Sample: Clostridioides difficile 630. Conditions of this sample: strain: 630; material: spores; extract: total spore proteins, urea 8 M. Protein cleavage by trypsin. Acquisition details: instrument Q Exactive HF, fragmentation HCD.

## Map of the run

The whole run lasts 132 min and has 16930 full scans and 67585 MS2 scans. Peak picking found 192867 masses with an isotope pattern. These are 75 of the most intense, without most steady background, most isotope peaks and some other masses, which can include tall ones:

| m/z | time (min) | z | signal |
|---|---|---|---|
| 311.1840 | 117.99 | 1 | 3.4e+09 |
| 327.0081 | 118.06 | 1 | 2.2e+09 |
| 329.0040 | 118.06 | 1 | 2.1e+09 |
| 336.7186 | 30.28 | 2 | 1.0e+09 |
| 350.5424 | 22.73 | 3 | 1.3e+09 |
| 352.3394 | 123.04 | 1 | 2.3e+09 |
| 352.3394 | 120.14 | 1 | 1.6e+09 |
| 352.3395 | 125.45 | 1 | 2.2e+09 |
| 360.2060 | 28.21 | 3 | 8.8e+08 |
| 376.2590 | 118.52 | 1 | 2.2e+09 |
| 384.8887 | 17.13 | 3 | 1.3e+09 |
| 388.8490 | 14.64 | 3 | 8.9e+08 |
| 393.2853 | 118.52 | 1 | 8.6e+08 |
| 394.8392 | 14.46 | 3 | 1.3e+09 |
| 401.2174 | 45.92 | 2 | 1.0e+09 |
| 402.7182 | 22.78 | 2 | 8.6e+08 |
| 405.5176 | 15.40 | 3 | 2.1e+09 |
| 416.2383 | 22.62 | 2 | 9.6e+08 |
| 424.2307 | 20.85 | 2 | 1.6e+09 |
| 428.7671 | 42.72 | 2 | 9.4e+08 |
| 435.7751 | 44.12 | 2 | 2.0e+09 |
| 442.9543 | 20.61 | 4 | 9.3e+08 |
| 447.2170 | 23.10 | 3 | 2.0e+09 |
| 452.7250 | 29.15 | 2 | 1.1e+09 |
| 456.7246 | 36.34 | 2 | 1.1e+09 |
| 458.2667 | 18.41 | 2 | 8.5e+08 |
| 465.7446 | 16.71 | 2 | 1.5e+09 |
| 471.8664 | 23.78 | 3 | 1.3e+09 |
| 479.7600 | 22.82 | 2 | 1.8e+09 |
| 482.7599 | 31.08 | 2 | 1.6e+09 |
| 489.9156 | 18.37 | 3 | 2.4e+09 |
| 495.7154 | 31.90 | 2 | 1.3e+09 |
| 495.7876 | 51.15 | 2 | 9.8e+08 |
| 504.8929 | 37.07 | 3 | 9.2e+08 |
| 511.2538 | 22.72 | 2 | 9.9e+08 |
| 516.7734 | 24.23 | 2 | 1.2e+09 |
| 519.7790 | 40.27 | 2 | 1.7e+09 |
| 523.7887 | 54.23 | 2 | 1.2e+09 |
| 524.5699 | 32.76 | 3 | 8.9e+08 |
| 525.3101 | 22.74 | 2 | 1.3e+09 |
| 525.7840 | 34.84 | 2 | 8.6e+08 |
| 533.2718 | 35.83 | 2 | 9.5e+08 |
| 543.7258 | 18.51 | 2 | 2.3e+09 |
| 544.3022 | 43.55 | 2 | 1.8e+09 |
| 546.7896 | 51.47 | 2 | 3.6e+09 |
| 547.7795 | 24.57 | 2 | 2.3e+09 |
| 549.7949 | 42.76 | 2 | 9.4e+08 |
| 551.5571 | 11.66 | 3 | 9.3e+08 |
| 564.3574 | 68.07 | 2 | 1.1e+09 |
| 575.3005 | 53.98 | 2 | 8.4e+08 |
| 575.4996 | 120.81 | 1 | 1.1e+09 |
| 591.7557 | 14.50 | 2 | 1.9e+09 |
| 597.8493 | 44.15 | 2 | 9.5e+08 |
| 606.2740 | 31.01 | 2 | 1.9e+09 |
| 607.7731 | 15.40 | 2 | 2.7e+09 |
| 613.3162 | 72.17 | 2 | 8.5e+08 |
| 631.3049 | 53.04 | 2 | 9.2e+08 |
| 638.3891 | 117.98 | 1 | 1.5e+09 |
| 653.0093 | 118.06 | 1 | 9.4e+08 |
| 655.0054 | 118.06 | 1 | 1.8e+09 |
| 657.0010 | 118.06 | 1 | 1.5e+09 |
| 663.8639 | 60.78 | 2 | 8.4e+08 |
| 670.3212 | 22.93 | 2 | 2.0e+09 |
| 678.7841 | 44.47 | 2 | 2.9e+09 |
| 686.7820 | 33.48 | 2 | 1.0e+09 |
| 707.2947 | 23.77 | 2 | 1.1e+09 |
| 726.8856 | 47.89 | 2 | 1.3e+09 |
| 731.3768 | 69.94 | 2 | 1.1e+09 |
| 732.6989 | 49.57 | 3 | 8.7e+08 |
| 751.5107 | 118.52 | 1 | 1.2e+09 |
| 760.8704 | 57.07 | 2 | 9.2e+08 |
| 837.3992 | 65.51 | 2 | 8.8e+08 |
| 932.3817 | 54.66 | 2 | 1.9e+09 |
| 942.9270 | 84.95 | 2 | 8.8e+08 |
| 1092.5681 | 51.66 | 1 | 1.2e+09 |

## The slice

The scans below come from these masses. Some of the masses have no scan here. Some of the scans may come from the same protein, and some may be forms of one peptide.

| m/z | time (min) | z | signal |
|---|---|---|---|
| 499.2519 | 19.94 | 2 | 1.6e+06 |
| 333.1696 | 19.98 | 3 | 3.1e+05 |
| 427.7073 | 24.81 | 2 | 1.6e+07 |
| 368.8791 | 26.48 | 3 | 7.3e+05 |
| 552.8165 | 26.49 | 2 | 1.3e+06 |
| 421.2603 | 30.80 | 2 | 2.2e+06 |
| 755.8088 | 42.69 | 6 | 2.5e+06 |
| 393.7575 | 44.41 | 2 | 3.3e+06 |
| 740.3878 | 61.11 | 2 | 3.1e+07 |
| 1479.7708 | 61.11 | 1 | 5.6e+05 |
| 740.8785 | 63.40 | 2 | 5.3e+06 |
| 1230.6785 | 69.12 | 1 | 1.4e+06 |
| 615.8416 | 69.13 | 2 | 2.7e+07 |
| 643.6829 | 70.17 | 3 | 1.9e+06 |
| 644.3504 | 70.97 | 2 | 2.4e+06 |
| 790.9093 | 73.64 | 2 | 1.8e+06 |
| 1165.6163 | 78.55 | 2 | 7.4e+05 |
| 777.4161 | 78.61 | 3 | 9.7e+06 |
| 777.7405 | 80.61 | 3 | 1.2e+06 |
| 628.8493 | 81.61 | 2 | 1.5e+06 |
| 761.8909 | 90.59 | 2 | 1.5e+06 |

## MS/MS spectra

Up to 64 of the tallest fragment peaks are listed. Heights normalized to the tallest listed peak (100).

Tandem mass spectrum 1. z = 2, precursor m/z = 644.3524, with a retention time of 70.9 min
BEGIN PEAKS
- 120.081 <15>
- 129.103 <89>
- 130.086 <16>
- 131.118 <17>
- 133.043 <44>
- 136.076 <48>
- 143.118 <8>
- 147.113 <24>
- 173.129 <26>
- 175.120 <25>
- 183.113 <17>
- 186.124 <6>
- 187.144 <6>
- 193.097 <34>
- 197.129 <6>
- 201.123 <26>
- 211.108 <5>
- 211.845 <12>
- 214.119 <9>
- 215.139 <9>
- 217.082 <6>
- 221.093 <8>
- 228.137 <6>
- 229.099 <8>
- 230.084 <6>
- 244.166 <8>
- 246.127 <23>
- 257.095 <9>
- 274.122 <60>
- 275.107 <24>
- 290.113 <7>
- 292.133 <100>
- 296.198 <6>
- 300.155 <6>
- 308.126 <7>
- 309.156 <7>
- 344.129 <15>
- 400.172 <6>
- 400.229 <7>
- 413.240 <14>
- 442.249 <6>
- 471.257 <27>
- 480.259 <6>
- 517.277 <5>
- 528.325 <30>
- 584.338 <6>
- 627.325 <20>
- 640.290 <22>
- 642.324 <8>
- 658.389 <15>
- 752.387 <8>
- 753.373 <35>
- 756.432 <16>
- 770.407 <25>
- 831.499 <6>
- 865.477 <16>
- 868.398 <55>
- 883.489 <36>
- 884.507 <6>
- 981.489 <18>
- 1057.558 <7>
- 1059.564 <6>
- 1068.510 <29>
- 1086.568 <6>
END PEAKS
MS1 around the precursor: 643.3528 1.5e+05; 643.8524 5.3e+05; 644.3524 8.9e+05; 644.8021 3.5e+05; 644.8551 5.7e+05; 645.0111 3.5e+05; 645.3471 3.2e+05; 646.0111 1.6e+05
Possible sequences: {"(cam)-VGKEPTTIIC(cam)L": "low"}
Peaks accounted for:
y2 292.13
b2 214.12
b4 471.26
b7 770.41
b8 883.49
b8^2 442.25
y2-H2O 274.12
y9-NH3 1057.56
b7-NH3 753.37
b8-H2O 865.48
a1 129.10
a2 186.12
internal-PTT 300.16
internal-PTTI 413.24
imm C(cam) 133.04

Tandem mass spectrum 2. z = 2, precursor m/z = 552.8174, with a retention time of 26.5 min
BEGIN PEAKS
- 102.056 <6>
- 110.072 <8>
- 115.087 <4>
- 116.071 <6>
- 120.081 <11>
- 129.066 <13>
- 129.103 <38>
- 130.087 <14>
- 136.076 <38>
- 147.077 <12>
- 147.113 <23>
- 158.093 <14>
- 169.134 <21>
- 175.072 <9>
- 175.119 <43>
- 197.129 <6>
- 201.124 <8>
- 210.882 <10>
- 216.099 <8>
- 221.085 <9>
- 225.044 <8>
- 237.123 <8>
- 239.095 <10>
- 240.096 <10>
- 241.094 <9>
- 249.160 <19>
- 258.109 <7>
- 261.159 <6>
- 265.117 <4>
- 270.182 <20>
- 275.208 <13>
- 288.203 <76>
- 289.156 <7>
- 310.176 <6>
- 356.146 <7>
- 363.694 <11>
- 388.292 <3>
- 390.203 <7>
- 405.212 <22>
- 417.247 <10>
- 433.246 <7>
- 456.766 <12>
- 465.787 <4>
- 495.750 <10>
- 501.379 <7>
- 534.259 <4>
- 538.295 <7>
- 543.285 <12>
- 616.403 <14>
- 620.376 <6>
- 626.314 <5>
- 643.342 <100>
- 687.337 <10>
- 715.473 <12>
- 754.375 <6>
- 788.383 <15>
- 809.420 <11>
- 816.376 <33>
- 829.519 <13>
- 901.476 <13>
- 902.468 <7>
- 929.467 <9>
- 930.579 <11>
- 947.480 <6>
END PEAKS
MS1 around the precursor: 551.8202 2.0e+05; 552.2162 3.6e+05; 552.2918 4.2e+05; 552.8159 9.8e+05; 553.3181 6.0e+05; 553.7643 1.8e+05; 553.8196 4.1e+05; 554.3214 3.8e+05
Possible sequences: {"SSTNVDLIKK": "high"}
Peaks accounted for:
y1 147.11
y2 275.21
y3 388.29
y4 501.38
y5 616.40
y6 715.47
y7 829.52
y8^2 465.79
b2 175.07
y1-H2O 129.10
y1-NH3 130.09
b3-H2O 258.11
a2 147.08

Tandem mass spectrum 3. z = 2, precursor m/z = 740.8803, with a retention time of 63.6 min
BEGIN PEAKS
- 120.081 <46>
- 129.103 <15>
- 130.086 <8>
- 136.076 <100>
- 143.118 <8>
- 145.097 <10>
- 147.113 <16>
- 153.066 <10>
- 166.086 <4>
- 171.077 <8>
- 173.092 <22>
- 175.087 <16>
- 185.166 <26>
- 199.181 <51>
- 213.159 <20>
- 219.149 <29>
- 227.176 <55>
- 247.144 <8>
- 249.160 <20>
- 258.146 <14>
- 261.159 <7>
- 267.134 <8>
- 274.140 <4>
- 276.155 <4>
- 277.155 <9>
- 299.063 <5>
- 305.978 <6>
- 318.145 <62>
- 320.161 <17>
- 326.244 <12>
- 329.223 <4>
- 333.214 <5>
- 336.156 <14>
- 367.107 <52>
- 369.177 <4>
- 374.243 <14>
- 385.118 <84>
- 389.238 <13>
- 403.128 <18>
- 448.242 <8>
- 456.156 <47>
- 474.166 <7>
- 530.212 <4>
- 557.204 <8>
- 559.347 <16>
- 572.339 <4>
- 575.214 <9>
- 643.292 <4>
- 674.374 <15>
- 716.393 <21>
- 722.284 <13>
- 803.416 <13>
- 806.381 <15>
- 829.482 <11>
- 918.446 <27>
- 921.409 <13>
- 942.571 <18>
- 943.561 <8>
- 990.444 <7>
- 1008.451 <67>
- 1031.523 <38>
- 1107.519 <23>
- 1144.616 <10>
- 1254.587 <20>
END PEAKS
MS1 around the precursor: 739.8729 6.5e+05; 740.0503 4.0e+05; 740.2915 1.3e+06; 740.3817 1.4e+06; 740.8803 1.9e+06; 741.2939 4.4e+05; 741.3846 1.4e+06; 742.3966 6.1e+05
Possible sequences: {"LLFVSDTQEN(deam)SVK": "high"}
Peaks accounted for:
y1 147.11
y3 333.21
y4 448.24
y9 1008.45
y10 1107.52
y11 1254.59
b2 227.18
b3 374.24
y1-H2O 129.10
y1-NH3 130.09
y9-H2O 990.44
a2 199.18
imm F 120.08

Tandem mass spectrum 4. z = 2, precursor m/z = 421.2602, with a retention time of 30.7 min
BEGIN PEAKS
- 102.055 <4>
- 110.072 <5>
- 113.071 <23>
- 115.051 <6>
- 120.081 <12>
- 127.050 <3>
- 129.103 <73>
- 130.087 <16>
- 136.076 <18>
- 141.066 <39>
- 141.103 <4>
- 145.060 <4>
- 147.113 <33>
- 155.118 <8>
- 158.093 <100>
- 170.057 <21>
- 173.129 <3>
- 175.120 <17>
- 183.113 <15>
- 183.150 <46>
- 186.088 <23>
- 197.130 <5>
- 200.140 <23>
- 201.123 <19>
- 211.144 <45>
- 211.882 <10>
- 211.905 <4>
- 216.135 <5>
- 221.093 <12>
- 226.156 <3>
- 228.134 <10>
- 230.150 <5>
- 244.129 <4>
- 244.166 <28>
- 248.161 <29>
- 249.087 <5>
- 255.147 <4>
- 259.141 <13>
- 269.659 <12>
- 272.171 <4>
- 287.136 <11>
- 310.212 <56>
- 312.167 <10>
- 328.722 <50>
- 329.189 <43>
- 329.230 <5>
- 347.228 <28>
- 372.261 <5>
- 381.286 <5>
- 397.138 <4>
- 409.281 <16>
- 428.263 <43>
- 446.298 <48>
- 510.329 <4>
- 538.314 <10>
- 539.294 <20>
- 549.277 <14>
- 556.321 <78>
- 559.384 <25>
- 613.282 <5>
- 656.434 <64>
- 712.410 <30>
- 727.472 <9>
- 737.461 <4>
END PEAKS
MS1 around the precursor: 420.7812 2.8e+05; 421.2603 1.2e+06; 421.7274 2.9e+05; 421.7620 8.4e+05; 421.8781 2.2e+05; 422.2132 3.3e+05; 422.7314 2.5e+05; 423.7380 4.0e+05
Possible sequences: {"NAPIVVTK": "high"}
Peaks accounted for:
y1 147.11
y2 248.16
y3 347.23
y4 446.30
y5 559.38
y6 656.43
y6^2 328.72
y7 727.47
b2 186.09
y1-H2O 129.10
y1-NH3 130.09
y2-H2O 230.15
a2 158.09
a3 255.15
internal-PIV 310.21
internal-PIVV 409.28
internal-PIVVT 510.33

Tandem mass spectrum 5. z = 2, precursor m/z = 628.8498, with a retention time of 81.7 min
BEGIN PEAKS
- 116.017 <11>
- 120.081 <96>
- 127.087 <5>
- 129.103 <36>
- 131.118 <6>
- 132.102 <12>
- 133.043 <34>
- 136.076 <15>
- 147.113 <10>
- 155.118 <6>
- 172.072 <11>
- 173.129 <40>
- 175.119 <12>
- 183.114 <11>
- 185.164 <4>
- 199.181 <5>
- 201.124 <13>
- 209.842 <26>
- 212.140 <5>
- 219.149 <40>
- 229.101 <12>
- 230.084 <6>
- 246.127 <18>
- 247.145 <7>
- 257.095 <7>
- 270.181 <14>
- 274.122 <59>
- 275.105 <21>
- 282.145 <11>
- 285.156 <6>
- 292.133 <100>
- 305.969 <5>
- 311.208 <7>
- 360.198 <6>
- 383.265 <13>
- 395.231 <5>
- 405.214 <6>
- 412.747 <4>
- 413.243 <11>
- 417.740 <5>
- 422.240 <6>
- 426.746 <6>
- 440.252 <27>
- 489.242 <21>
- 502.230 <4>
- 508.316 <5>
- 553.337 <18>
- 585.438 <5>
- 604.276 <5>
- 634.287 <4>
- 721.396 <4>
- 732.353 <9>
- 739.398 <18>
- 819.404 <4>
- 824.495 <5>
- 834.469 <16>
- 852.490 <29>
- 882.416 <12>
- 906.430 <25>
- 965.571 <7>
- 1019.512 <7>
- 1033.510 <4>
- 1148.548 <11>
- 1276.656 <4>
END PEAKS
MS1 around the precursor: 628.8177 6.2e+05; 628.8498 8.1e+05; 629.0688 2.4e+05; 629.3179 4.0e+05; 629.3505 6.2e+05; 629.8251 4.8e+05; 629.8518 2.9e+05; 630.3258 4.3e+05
Possible sequences: {"(+26)-VGKEPTTIIC(cam)L": "medium"}
Peaks accounted for:
y1 132.10
y2 292.13
y3 405.21
b2 183.11
b3 311.21
b4 440.25
b7 739.40
b8 852.49
b8^2 426.75
b9 965.57
y2-H2O 274.12
b4-H2O 422.24
b7-H2O 721.40
b8-H2O 834.47
b8-H2O^2 417.74
a2 155.12
a8 824.50
internal-PTTI 413.24
imm C(cam) 133.04

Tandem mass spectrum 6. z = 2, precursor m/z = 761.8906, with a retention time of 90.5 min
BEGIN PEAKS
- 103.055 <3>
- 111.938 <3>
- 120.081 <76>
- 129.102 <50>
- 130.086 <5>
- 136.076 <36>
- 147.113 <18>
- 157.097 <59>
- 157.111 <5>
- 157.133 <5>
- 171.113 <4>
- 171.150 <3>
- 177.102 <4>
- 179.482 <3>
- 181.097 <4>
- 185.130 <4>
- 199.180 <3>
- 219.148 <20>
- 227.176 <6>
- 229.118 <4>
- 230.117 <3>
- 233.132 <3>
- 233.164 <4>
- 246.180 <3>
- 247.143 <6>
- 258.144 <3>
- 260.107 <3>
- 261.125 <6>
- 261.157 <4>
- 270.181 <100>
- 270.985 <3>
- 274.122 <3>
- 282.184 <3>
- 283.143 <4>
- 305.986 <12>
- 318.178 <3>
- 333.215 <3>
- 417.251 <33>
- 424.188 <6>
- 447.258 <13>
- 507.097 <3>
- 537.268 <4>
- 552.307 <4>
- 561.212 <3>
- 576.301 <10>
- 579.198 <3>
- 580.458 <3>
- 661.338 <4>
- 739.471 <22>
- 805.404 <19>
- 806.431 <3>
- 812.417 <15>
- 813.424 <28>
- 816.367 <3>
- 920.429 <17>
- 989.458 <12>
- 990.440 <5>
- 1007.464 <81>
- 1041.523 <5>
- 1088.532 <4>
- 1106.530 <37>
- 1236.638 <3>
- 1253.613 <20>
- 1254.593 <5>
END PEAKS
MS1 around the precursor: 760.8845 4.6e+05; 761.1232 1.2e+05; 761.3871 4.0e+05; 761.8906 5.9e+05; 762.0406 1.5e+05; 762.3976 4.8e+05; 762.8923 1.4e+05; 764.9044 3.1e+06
Possible sequences: {"(carb)-LLFVSDTQENSVK": "fairly high"}
Peaks accounted for:
y1 147.11
y2 246.18
y3 333.22
y4 447.26
y5 576.30
y7 805.40
y8 920.43
y9 1007.46
y10 1106.53
y11 1253.61
b1 157.10
b2 270.18
b3 417.25
y1-NH3 130.09
y9-H2O 989.46
y9-NH3 990.44
y10-H2O 1088.53
a1 129.10
internal-FV-CO 219.15
internal-LF-CO 233.16
internal-FV 247.14
internal-LF 261.16
imm F 120.08

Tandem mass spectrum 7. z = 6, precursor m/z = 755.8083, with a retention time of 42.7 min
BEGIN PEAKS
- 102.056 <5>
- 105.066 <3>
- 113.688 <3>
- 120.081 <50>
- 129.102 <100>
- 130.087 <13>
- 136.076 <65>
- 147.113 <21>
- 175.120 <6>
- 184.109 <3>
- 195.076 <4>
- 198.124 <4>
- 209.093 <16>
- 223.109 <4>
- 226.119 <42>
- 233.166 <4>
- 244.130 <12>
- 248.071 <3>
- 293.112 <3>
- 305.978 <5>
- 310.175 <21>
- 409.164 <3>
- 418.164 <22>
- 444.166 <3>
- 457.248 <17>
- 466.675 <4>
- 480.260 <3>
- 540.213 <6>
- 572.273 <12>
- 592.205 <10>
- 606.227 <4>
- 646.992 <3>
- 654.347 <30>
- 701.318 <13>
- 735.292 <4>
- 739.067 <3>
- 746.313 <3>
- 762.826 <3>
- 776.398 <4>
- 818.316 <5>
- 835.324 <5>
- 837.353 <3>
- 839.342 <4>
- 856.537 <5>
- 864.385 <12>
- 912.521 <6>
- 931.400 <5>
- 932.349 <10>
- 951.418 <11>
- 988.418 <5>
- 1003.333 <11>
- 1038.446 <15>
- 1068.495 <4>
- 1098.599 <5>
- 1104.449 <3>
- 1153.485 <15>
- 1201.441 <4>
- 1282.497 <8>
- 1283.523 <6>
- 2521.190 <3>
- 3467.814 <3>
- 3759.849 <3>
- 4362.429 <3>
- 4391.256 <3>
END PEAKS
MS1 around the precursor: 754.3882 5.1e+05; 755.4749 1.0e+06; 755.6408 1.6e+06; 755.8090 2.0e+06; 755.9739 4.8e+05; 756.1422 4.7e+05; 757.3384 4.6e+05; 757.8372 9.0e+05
Possible sequences: no reliable match

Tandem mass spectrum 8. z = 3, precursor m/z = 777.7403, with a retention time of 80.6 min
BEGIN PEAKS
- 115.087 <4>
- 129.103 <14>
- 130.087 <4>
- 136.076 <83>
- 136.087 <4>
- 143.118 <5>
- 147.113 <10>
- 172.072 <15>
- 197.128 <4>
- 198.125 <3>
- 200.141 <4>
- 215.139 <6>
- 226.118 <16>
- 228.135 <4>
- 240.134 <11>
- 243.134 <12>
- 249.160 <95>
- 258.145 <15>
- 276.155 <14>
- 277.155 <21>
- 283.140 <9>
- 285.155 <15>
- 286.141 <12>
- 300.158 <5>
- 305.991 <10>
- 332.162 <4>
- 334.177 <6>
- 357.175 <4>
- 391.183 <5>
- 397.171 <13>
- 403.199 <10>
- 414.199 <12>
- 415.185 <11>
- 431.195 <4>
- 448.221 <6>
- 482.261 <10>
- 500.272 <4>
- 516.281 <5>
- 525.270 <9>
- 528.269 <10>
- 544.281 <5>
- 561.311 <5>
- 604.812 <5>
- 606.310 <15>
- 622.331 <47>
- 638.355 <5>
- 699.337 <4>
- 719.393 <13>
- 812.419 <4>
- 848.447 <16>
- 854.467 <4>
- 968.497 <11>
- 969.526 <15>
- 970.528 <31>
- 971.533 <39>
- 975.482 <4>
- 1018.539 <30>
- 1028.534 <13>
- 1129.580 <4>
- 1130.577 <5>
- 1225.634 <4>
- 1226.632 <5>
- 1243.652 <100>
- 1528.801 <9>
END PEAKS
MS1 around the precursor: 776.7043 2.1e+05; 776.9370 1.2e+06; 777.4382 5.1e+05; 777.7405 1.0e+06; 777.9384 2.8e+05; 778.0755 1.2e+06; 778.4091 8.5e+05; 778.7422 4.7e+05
Possible sequences: {"YIGNIEIN(deam)GIPQGLEISKDEK": "fairly high"}
Peaks accounted for:
y1 147.11
y2 276.16
y3 391.18
y5 606.31
y6 719.39
y9 1018.54
y11 1243.65
y11^2 622.33
b2 277.16
b3 334.18
b4 448.22
b9 975.48
b19^2 1028.53
y1-H2O 129.10
y1-NH3 130.09
y2-H2O 258.15
y10-NH3 1129.58
y11-H2O 1225.63
y11-NH3 1226.63
b4-NH3 431.20
b5-NH3 544.28
a2 249.16
internal-GN 172.07
internal-PQ-CO 198.13
internal-NI-CO 200.14
internal-IE-CO 215.14
internal-PQ 226.12
internal-NI 228.14
internal-IE 243.13
internal-PQG 283.14
internal-IGN 285.16
internal-IN(deam)G 286.14
internal-GLE 300.16
internal-NIE 357.18
internal-GNIE 414.20
internal-EIN(deam)G 415.19
internal-PQGLE 525.27
internal-PQGLEI 638.36
imm Y 136.08
y10-NH3+i 1130.58

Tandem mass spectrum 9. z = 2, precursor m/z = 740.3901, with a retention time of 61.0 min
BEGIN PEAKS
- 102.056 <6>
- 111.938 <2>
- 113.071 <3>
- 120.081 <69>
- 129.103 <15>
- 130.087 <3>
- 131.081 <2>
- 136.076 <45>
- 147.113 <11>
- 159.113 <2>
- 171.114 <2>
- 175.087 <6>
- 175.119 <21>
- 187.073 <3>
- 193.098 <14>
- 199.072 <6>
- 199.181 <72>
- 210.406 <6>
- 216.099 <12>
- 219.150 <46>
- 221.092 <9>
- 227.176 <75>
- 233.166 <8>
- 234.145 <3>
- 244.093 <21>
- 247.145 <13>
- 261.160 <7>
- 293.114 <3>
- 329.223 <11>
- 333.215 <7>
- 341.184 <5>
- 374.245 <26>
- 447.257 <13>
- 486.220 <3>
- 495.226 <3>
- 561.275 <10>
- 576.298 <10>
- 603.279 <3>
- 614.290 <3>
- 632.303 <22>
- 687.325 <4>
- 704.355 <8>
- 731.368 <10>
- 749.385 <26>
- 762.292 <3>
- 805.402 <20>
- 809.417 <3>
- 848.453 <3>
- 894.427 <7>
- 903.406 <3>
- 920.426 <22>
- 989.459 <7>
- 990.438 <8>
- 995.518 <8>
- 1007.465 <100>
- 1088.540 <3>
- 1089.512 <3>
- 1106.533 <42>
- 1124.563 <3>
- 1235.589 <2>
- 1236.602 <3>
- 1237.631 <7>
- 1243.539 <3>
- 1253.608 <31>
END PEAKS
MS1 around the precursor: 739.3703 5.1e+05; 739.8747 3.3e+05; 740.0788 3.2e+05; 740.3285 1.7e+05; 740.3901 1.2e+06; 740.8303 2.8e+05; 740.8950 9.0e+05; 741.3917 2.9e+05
Relative to scan 3, the neutral mass is about 0.98 Da lighter. Shared peaks include scan 3's b2, b3, y1 and y3. Moved by the same mass: scan 3's y4 to 447.26, y9 to 1007.47, y10 to 1106.53, y11 to 1253.61.
Possible sequences: {"LLFVSDTQENSVK": "high"}
Peaks accounted for:
y1 147.11
y3 333.22
y4 447.26
y5 576.30
y6 704.36
y7 805.40
y8 920.43
y9 1007.47
y10 1106.53
y11 1253.61
b2 227.18
b3 374.25
y1-H2O 129.10
y1-NH3 130.09
y6-NH3 687.33
y8-NH3 903.41
y9-H2O 989.46
y9-NH3 990.44
y9-H2O^2 495.23
y10-NH3 1089.51
y11-H2O 1235.59
a2 199.18
internal-EN-CO 216.10
internal-FV-CO 219.15
internal-LF-CO 233.17
internal-EN 244.09
internal-FV 247.15
internal-LF 261.16
imm E 102.06
imm F 120.08
y11-H2O+i 1236.60

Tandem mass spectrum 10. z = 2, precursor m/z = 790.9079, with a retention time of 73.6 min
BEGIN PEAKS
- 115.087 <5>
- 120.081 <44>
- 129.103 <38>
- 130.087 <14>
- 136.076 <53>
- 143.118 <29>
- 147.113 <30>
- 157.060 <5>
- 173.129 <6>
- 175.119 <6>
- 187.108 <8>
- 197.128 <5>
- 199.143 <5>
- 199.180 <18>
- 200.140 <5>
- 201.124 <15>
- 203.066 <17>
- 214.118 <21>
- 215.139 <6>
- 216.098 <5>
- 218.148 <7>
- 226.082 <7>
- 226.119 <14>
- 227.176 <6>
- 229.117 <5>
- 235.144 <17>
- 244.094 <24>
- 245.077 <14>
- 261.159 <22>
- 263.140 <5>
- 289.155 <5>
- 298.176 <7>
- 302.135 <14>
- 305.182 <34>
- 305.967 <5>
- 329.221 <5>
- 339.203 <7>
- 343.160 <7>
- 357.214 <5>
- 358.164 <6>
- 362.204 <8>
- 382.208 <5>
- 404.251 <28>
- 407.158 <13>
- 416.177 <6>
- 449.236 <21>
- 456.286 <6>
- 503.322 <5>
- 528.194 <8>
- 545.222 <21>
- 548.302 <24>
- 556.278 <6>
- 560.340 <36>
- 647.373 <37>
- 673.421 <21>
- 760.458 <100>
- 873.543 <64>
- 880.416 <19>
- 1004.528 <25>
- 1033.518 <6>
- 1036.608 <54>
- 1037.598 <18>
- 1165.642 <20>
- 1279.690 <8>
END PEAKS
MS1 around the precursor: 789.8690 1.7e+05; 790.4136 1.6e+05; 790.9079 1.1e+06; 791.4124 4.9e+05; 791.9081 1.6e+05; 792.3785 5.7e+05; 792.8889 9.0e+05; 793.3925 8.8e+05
Possible sequences: {"SDVNEYISLGVVSAK": "high"}
Peaks accounted for:
y1 147.11
y2 218.15
y3 305.18
y4 404.25
y5 503.32
y6 560.34
y7 673.42
y8 760.46
y9 873.54
y10 1036.61
y11 1165.64
y12 1279.69
b2 203.07
b3 302.14
b4 416.18
b5 545.22
y1-H2O 129.10
y1-NH3 130.09
y2-H2O 200.14
y2-NH3 201.12
b5-NH3 528.19
internal-VS 187.11
internal-VV 199.14
internal-VN 214.12
internal-NE-CO 216.10
internal-NE-H2O 226.08
internal-NE 244.09
internal-VNE 343.16
internal-SLGV 357.21
internal-NEY 407.16
imm Y 136.08

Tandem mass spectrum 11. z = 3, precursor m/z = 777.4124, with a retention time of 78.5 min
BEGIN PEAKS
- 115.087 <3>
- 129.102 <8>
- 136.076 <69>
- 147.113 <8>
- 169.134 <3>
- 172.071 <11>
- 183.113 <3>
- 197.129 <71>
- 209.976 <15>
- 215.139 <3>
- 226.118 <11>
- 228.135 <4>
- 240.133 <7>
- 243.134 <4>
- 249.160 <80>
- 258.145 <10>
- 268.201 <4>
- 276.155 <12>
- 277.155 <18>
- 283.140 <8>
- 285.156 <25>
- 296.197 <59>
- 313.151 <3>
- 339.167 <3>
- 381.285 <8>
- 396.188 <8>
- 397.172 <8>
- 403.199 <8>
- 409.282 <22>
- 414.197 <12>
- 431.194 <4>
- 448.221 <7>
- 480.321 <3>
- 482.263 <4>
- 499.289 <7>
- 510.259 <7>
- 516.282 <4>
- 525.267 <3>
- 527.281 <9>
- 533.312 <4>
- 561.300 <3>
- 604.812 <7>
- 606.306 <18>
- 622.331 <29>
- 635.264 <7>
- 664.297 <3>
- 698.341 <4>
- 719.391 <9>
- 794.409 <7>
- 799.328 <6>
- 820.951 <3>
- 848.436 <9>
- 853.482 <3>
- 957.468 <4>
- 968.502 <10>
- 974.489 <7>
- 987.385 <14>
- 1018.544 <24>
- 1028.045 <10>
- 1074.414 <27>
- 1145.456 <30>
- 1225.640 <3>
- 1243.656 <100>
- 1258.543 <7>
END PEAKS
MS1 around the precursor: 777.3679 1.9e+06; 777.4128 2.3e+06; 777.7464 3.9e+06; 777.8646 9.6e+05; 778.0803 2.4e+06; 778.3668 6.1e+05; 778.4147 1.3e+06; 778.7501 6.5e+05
Against scan 8, this peptide measures about 0.98 Da lighter. Shared peaks include that scan's b4, y1, y2, y5, y6, y9, y11 and y11^2. Shifted by that mass, divided by the ion's charge: that scan's b9 to 974.49, b19^2 to 1028.05.
Possible sequences: {"YIGNIEINGIPQGLEISKDEK": "high"}
Peaks accounted for:
y1 147.11
y2 276.16
y5 606.31
y6 719.39
y7 848.44
y9 1018.54
y11 1243.66
y11^2 622.33
y15^2 820.95
b2 277.16
b4 448.22
b5 561.30
b9 974.49
b19^2 1028.05
y1-H2O 129.10
y2-H2O 258.15
y11-H2O 1225.64
b4-NH3 431.19
b9-NH3 957.47
a2 249.16
a5 533.31
internal-GN 172.07
internal-IE-CO 215.14
internal-PQ 226.12
internal-NI 228.14
internal-IE 243.13
internal-PQG 283.14
internal-IGN 285.16
internal-GNIE 414.20
internal-PQGLE 525.27
imm Y 136.08

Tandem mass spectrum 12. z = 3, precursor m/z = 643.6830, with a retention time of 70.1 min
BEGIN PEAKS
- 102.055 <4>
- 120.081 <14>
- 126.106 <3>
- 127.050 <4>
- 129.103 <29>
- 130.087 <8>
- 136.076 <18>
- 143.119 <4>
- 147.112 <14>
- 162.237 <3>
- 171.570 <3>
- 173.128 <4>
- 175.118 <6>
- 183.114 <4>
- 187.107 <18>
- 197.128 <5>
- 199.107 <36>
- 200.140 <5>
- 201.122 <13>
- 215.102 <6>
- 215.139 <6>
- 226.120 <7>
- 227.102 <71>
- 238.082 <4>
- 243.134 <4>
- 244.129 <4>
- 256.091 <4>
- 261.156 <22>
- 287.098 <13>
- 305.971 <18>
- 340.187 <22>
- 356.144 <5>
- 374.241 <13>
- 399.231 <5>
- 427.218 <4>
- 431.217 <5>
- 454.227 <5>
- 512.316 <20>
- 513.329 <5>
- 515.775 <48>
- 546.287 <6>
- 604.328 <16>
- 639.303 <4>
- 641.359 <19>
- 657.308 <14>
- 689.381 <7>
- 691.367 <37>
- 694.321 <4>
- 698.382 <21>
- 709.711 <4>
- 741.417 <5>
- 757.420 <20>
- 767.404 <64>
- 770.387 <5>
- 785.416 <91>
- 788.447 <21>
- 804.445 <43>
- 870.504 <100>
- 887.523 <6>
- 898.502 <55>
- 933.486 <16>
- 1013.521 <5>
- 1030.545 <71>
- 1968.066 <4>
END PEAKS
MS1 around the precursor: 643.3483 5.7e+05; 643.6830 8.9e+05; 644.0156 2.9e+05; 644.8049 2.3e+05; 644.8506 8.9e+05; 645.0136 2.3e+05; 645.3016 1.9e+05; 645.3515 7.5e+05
Possible sequences: {"RELIEGSIPEISTELNK via the M+1 peak": "high"}
Peaks accounted for:
y1 147.11
y2 261.16
y3 374.24
y5 604.33
y6 691.37
y7 804.45
y8 933.49
y9 1030.55
y9^2 515.78
b3 399.23
b4 512.32
b5 641.36
b6 698.38
b7 785.42
b8 898.50
y1-H2O 129.10
y1-NH3 130.09
y2-NH3 244.13
y9-NH3 1013.52
b7-H2O 767.40
a7 757.42
a8 870.50
internal-SI-CO 173.13
internal-SI-H2O 183.11
internal-PE-CO 199.11
internal-SI 201.12
internal-EL-CO 215.14
internal-PE 227.10
internal-EL 243.13
internal-IPE 340.19
internal-SIPE 427.22
internal-PEISTE 657.31
imm E 102.06

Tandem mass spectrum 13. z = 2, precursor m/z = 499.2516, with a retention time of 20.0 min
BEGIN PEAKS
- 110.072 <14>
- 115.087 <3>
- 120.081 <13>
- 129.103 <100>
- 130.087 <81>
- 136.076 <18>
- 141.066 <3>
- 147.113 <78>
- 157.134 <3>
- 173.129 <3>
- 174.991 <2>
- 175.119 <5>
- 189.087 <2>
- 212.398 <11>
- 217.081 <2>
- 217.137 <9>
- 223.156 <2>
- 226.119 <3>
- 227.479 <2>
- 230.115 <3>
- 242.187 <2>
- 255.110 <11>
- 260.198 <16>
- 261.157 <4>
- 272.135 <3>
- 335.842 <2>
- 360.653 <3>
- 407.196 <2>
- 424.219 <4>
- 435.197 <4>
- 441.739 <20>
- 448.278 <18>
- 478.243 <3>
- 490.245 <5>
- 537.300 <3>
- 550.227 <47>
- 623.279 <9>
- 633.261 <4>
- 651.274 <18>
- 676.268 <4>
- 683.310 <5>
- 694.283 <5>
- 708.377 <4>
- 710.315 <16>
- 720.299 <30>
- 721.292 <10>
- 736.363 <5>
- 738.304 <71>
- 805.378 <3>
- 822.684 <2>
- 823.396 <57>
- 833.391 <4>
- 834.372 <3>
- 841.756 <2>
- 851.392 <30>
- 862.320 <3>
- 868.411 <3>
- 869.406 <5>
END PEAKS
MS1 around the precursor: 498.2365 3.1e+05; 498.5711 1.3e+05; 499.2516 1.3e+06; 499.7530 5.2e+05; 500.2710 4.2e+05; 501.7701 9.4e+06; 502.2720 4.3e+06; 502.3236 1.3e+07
Possible sequences: {"DRYDTSLK": "fairly high"}
Peaks accounted for:
y1 147.11
y2 260.20
y4 448.28
y7^2 441.74
b2 272.14
b3 435.20
b4 550.23
b5 651.27
b6 738.30
b7 851.39
y1-H2O 129.10
y1-NH3 130.09
y2-H2O 242.19
b2-NH3 255.11
b5-H2O 633.26
b6-H2O 720.30
b6-H2O^2 360.65
b7-NH3 834.37
a5 623.28
a6 710.32
a7 823.40
parent-H2O^2 490.25
internal-TS 189.09
internal-DT 217.08
imm Y 136.08

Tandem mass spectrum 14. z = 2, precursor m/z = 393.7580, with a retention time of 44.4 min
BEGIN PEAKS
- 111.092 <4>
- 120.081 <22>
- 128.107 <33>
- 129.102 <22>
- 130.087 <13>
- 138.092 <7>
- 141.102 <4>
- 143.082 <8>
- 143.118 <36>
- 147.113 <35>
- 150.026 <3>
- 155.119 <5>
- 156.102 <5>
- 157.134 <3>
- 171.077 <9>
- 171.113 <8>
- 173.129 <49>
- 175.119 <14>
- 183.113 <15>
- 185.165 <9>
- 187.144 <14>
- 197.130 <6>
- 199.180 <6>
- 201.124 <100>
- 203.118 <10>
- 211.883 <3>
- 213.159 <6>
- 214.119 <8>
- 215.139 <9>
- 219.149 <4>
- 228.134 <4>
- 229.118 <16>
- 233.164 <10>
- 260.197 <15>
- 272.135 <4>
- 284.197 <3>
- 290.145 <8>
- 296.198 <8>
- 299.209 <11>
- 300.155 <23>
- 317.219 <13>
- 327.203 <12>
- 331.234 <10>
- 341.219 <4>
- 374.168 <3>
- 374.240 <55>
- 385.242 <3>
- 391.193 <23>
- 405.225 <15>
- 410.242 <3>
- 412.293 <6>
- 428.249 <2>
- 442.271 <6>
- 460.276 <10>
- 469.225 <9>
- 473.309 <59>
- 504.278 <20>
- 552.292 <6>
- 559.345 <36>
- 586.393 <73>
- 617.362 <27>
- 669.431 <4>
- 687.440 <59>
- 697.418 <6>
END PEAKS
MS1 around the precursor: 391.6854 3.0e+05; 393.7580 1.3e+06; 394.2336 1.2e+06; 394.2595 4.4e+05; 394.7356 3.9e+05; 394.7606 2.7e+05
Possible sequences: {"VTIVGGLK": "high"}
Peaks accounted for:
y1 147.11
y2 260.20
y3 317.22
y4 374.24
y5 473.31
y6 586.39
y7 687.44
b2 201.12
y1-H2O 129.10
y1-NH3 130.09
y3-H2O 299.21
y7-H2O 669.43
b2-H2O 183.11
b3-H2O 296.20
a2 173.13
parent-NH3^2 385.24
internal-GL-CO 143.12
internal-GL 171.11
internal-IV-CO 185.17
internal-TI-CO 187.14
internal-TI-H2O 197.13
internal-IV 213.16
internal-VGG 214.12
internal-TI 215.14
internal-GGL 228.13
internal-IVGG 327.20

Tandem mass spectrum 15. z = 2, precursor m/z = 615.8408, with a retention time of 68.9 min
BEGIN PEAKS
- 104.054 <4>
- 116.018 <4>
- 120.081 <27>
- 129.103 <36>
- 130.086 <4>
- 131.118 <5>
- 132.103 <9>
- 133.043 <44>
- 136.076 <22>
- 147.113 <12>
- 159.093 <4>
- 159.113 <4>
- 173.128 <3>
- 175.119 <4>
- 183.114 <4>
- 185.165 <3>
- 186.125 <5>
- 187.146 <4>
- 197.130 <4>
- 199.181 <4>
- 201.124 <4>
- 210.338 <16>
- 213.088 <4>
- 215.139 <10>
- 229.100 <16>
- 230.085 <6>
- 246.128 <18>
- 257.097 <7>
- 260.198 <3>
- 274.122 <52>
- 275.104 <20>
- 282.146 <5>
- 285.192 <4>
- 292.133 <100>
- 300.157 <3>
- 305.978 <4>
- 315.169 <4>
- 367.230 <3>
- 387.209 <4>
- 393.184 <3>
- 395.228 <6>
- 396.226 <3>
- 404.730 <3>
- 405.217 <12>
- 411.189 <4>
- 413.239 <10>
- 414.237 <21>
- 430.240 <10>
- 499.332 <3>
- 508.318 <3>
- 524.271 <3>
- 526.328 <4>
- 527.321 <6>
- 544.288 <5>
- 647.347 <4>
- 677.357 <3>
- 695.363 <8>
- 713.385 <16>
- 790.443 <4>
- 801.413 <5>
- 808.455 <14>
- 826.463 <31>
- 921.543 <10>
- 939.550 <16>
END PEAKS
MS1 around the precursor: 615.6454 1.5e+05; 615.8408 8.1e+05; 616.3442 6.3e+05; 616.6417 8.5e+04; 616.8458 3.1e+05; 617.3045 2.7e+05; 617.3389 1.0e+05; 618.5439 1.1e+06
Possible sequences: {"VGKEPTTIIC(cam)L": "high"}
Peaks accounted for:
y1 132.10
y2 292.13
y3 405.22
b3 285.19
b4 414.24
b7 713.39
b8 826.46
b9 939.55
y2-H2O 274.12
y3-H2O 387.21
b4-H2O 396.23
b7-H2O 695.36
b8-H2O 808.46
b8-H2O^2 404.73
b9-H2O 921.54
a2 129.10
internal-GK 186.13
internal-TI-CO 187.15
internal-TI-H2O 197.13
internal-TI 215.14
internal-PTT-H2O 282.15
internal-PTT 300.16
internal-GKE 315.17
internal-PTTI 413.24
internal-PTTII 526.33
imm C(cam) 133.04

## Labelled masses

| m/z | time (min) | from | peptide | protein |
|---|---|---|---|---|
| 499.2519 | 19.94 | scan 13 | DRYDTSLK | cwp7 |
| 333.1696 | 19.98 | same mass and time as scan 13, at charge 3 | DRYDTSLK | cwp7 |
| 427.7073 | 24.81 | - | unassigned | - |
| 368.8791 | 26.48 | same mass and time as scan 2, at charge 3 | SSTNVDLIKK | cwp7 |
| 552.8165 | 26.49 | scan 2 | SSTNVDLIKK | cwp7 |
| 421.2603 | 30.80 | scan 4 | NAPIVVTK | cwp7 |
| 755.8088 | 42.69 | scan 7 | unassigned | - |
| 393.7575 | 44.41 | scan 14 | VTIVGGLK | cwp7 |
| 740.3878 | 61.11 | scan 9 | LLFVSDTQENSVK | Dehydrogenase (Q17ZZ6) |
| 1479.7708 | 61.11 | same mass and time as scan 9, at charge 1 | LLFVSDTQENSVK | Dehydrogenase (Q17ZZ6) |
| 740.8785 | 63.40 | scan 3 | LLFVSDTQEN(deam)SVK | Dehydrogenase (Q17ZZ6) |
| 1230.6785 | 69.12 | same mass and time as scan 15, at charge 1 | VGKEPTTIIC(cam)L | Dehydrogenase (Q17ZZ6) |
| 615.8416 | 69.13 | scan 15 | VGKEPTTIIC(cam)L | Dehydrogenase (Q17ZZ6) |
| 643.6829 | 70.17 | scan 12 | RELIEGSIPEISTELNK via the M+1 peak | cwp7 |
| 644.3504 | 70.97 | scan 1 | (cam)-VGKEPTTIIC(cam)L (uncertain) | Dehydrogenase (Q17ZZ6), if the peptide is right |
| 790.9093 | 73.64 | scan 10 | SDVNEYISLGVVSAK | cwp7 |
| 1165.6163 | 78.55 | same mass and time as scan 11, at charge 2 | YIGNIEINGIPQGLEISKDEK | Dehydrogenase (Q17ZZ6) |
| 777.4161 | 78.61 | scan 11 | YIGNIEINGIPQGLEISKDEK | Dehydrogenase (Q17ZZ6) |
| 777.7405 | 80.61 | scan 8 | YIGNIEIN(deam)GIPQGLEISKDEK | Dehydrogenase (Q17ZZ6) |
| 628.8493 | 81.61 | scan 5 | (+26)-VGKEPTTIIC(cam)L (uncertain) | Dehydrogenase (Q17ZZ6), if the peptide is right |
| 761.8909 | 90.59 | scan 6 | (carb)-LLFVSDTQENSVK | Dehydrogenase (Q17ZZ6) |

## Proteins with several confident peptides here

- Scans 2, 4, 10, 12, 13 and 14: 6 peptides of Cell wall binding protein cwp7 (cwp7, Q183L7). These scans cover residues 31-47, 78-85, 105-112, 136-143, 235-244 and 265-279 of its 351 residues.
- Scans 3, 6, 8, 9, 11 and 15: 3 peptides of Dehydrogenase (CD630_32510, Q17ZZ6). These scans cover residues 230-263 and 278-288 of its 288 residues. Scans 1 and 5 may belong here too.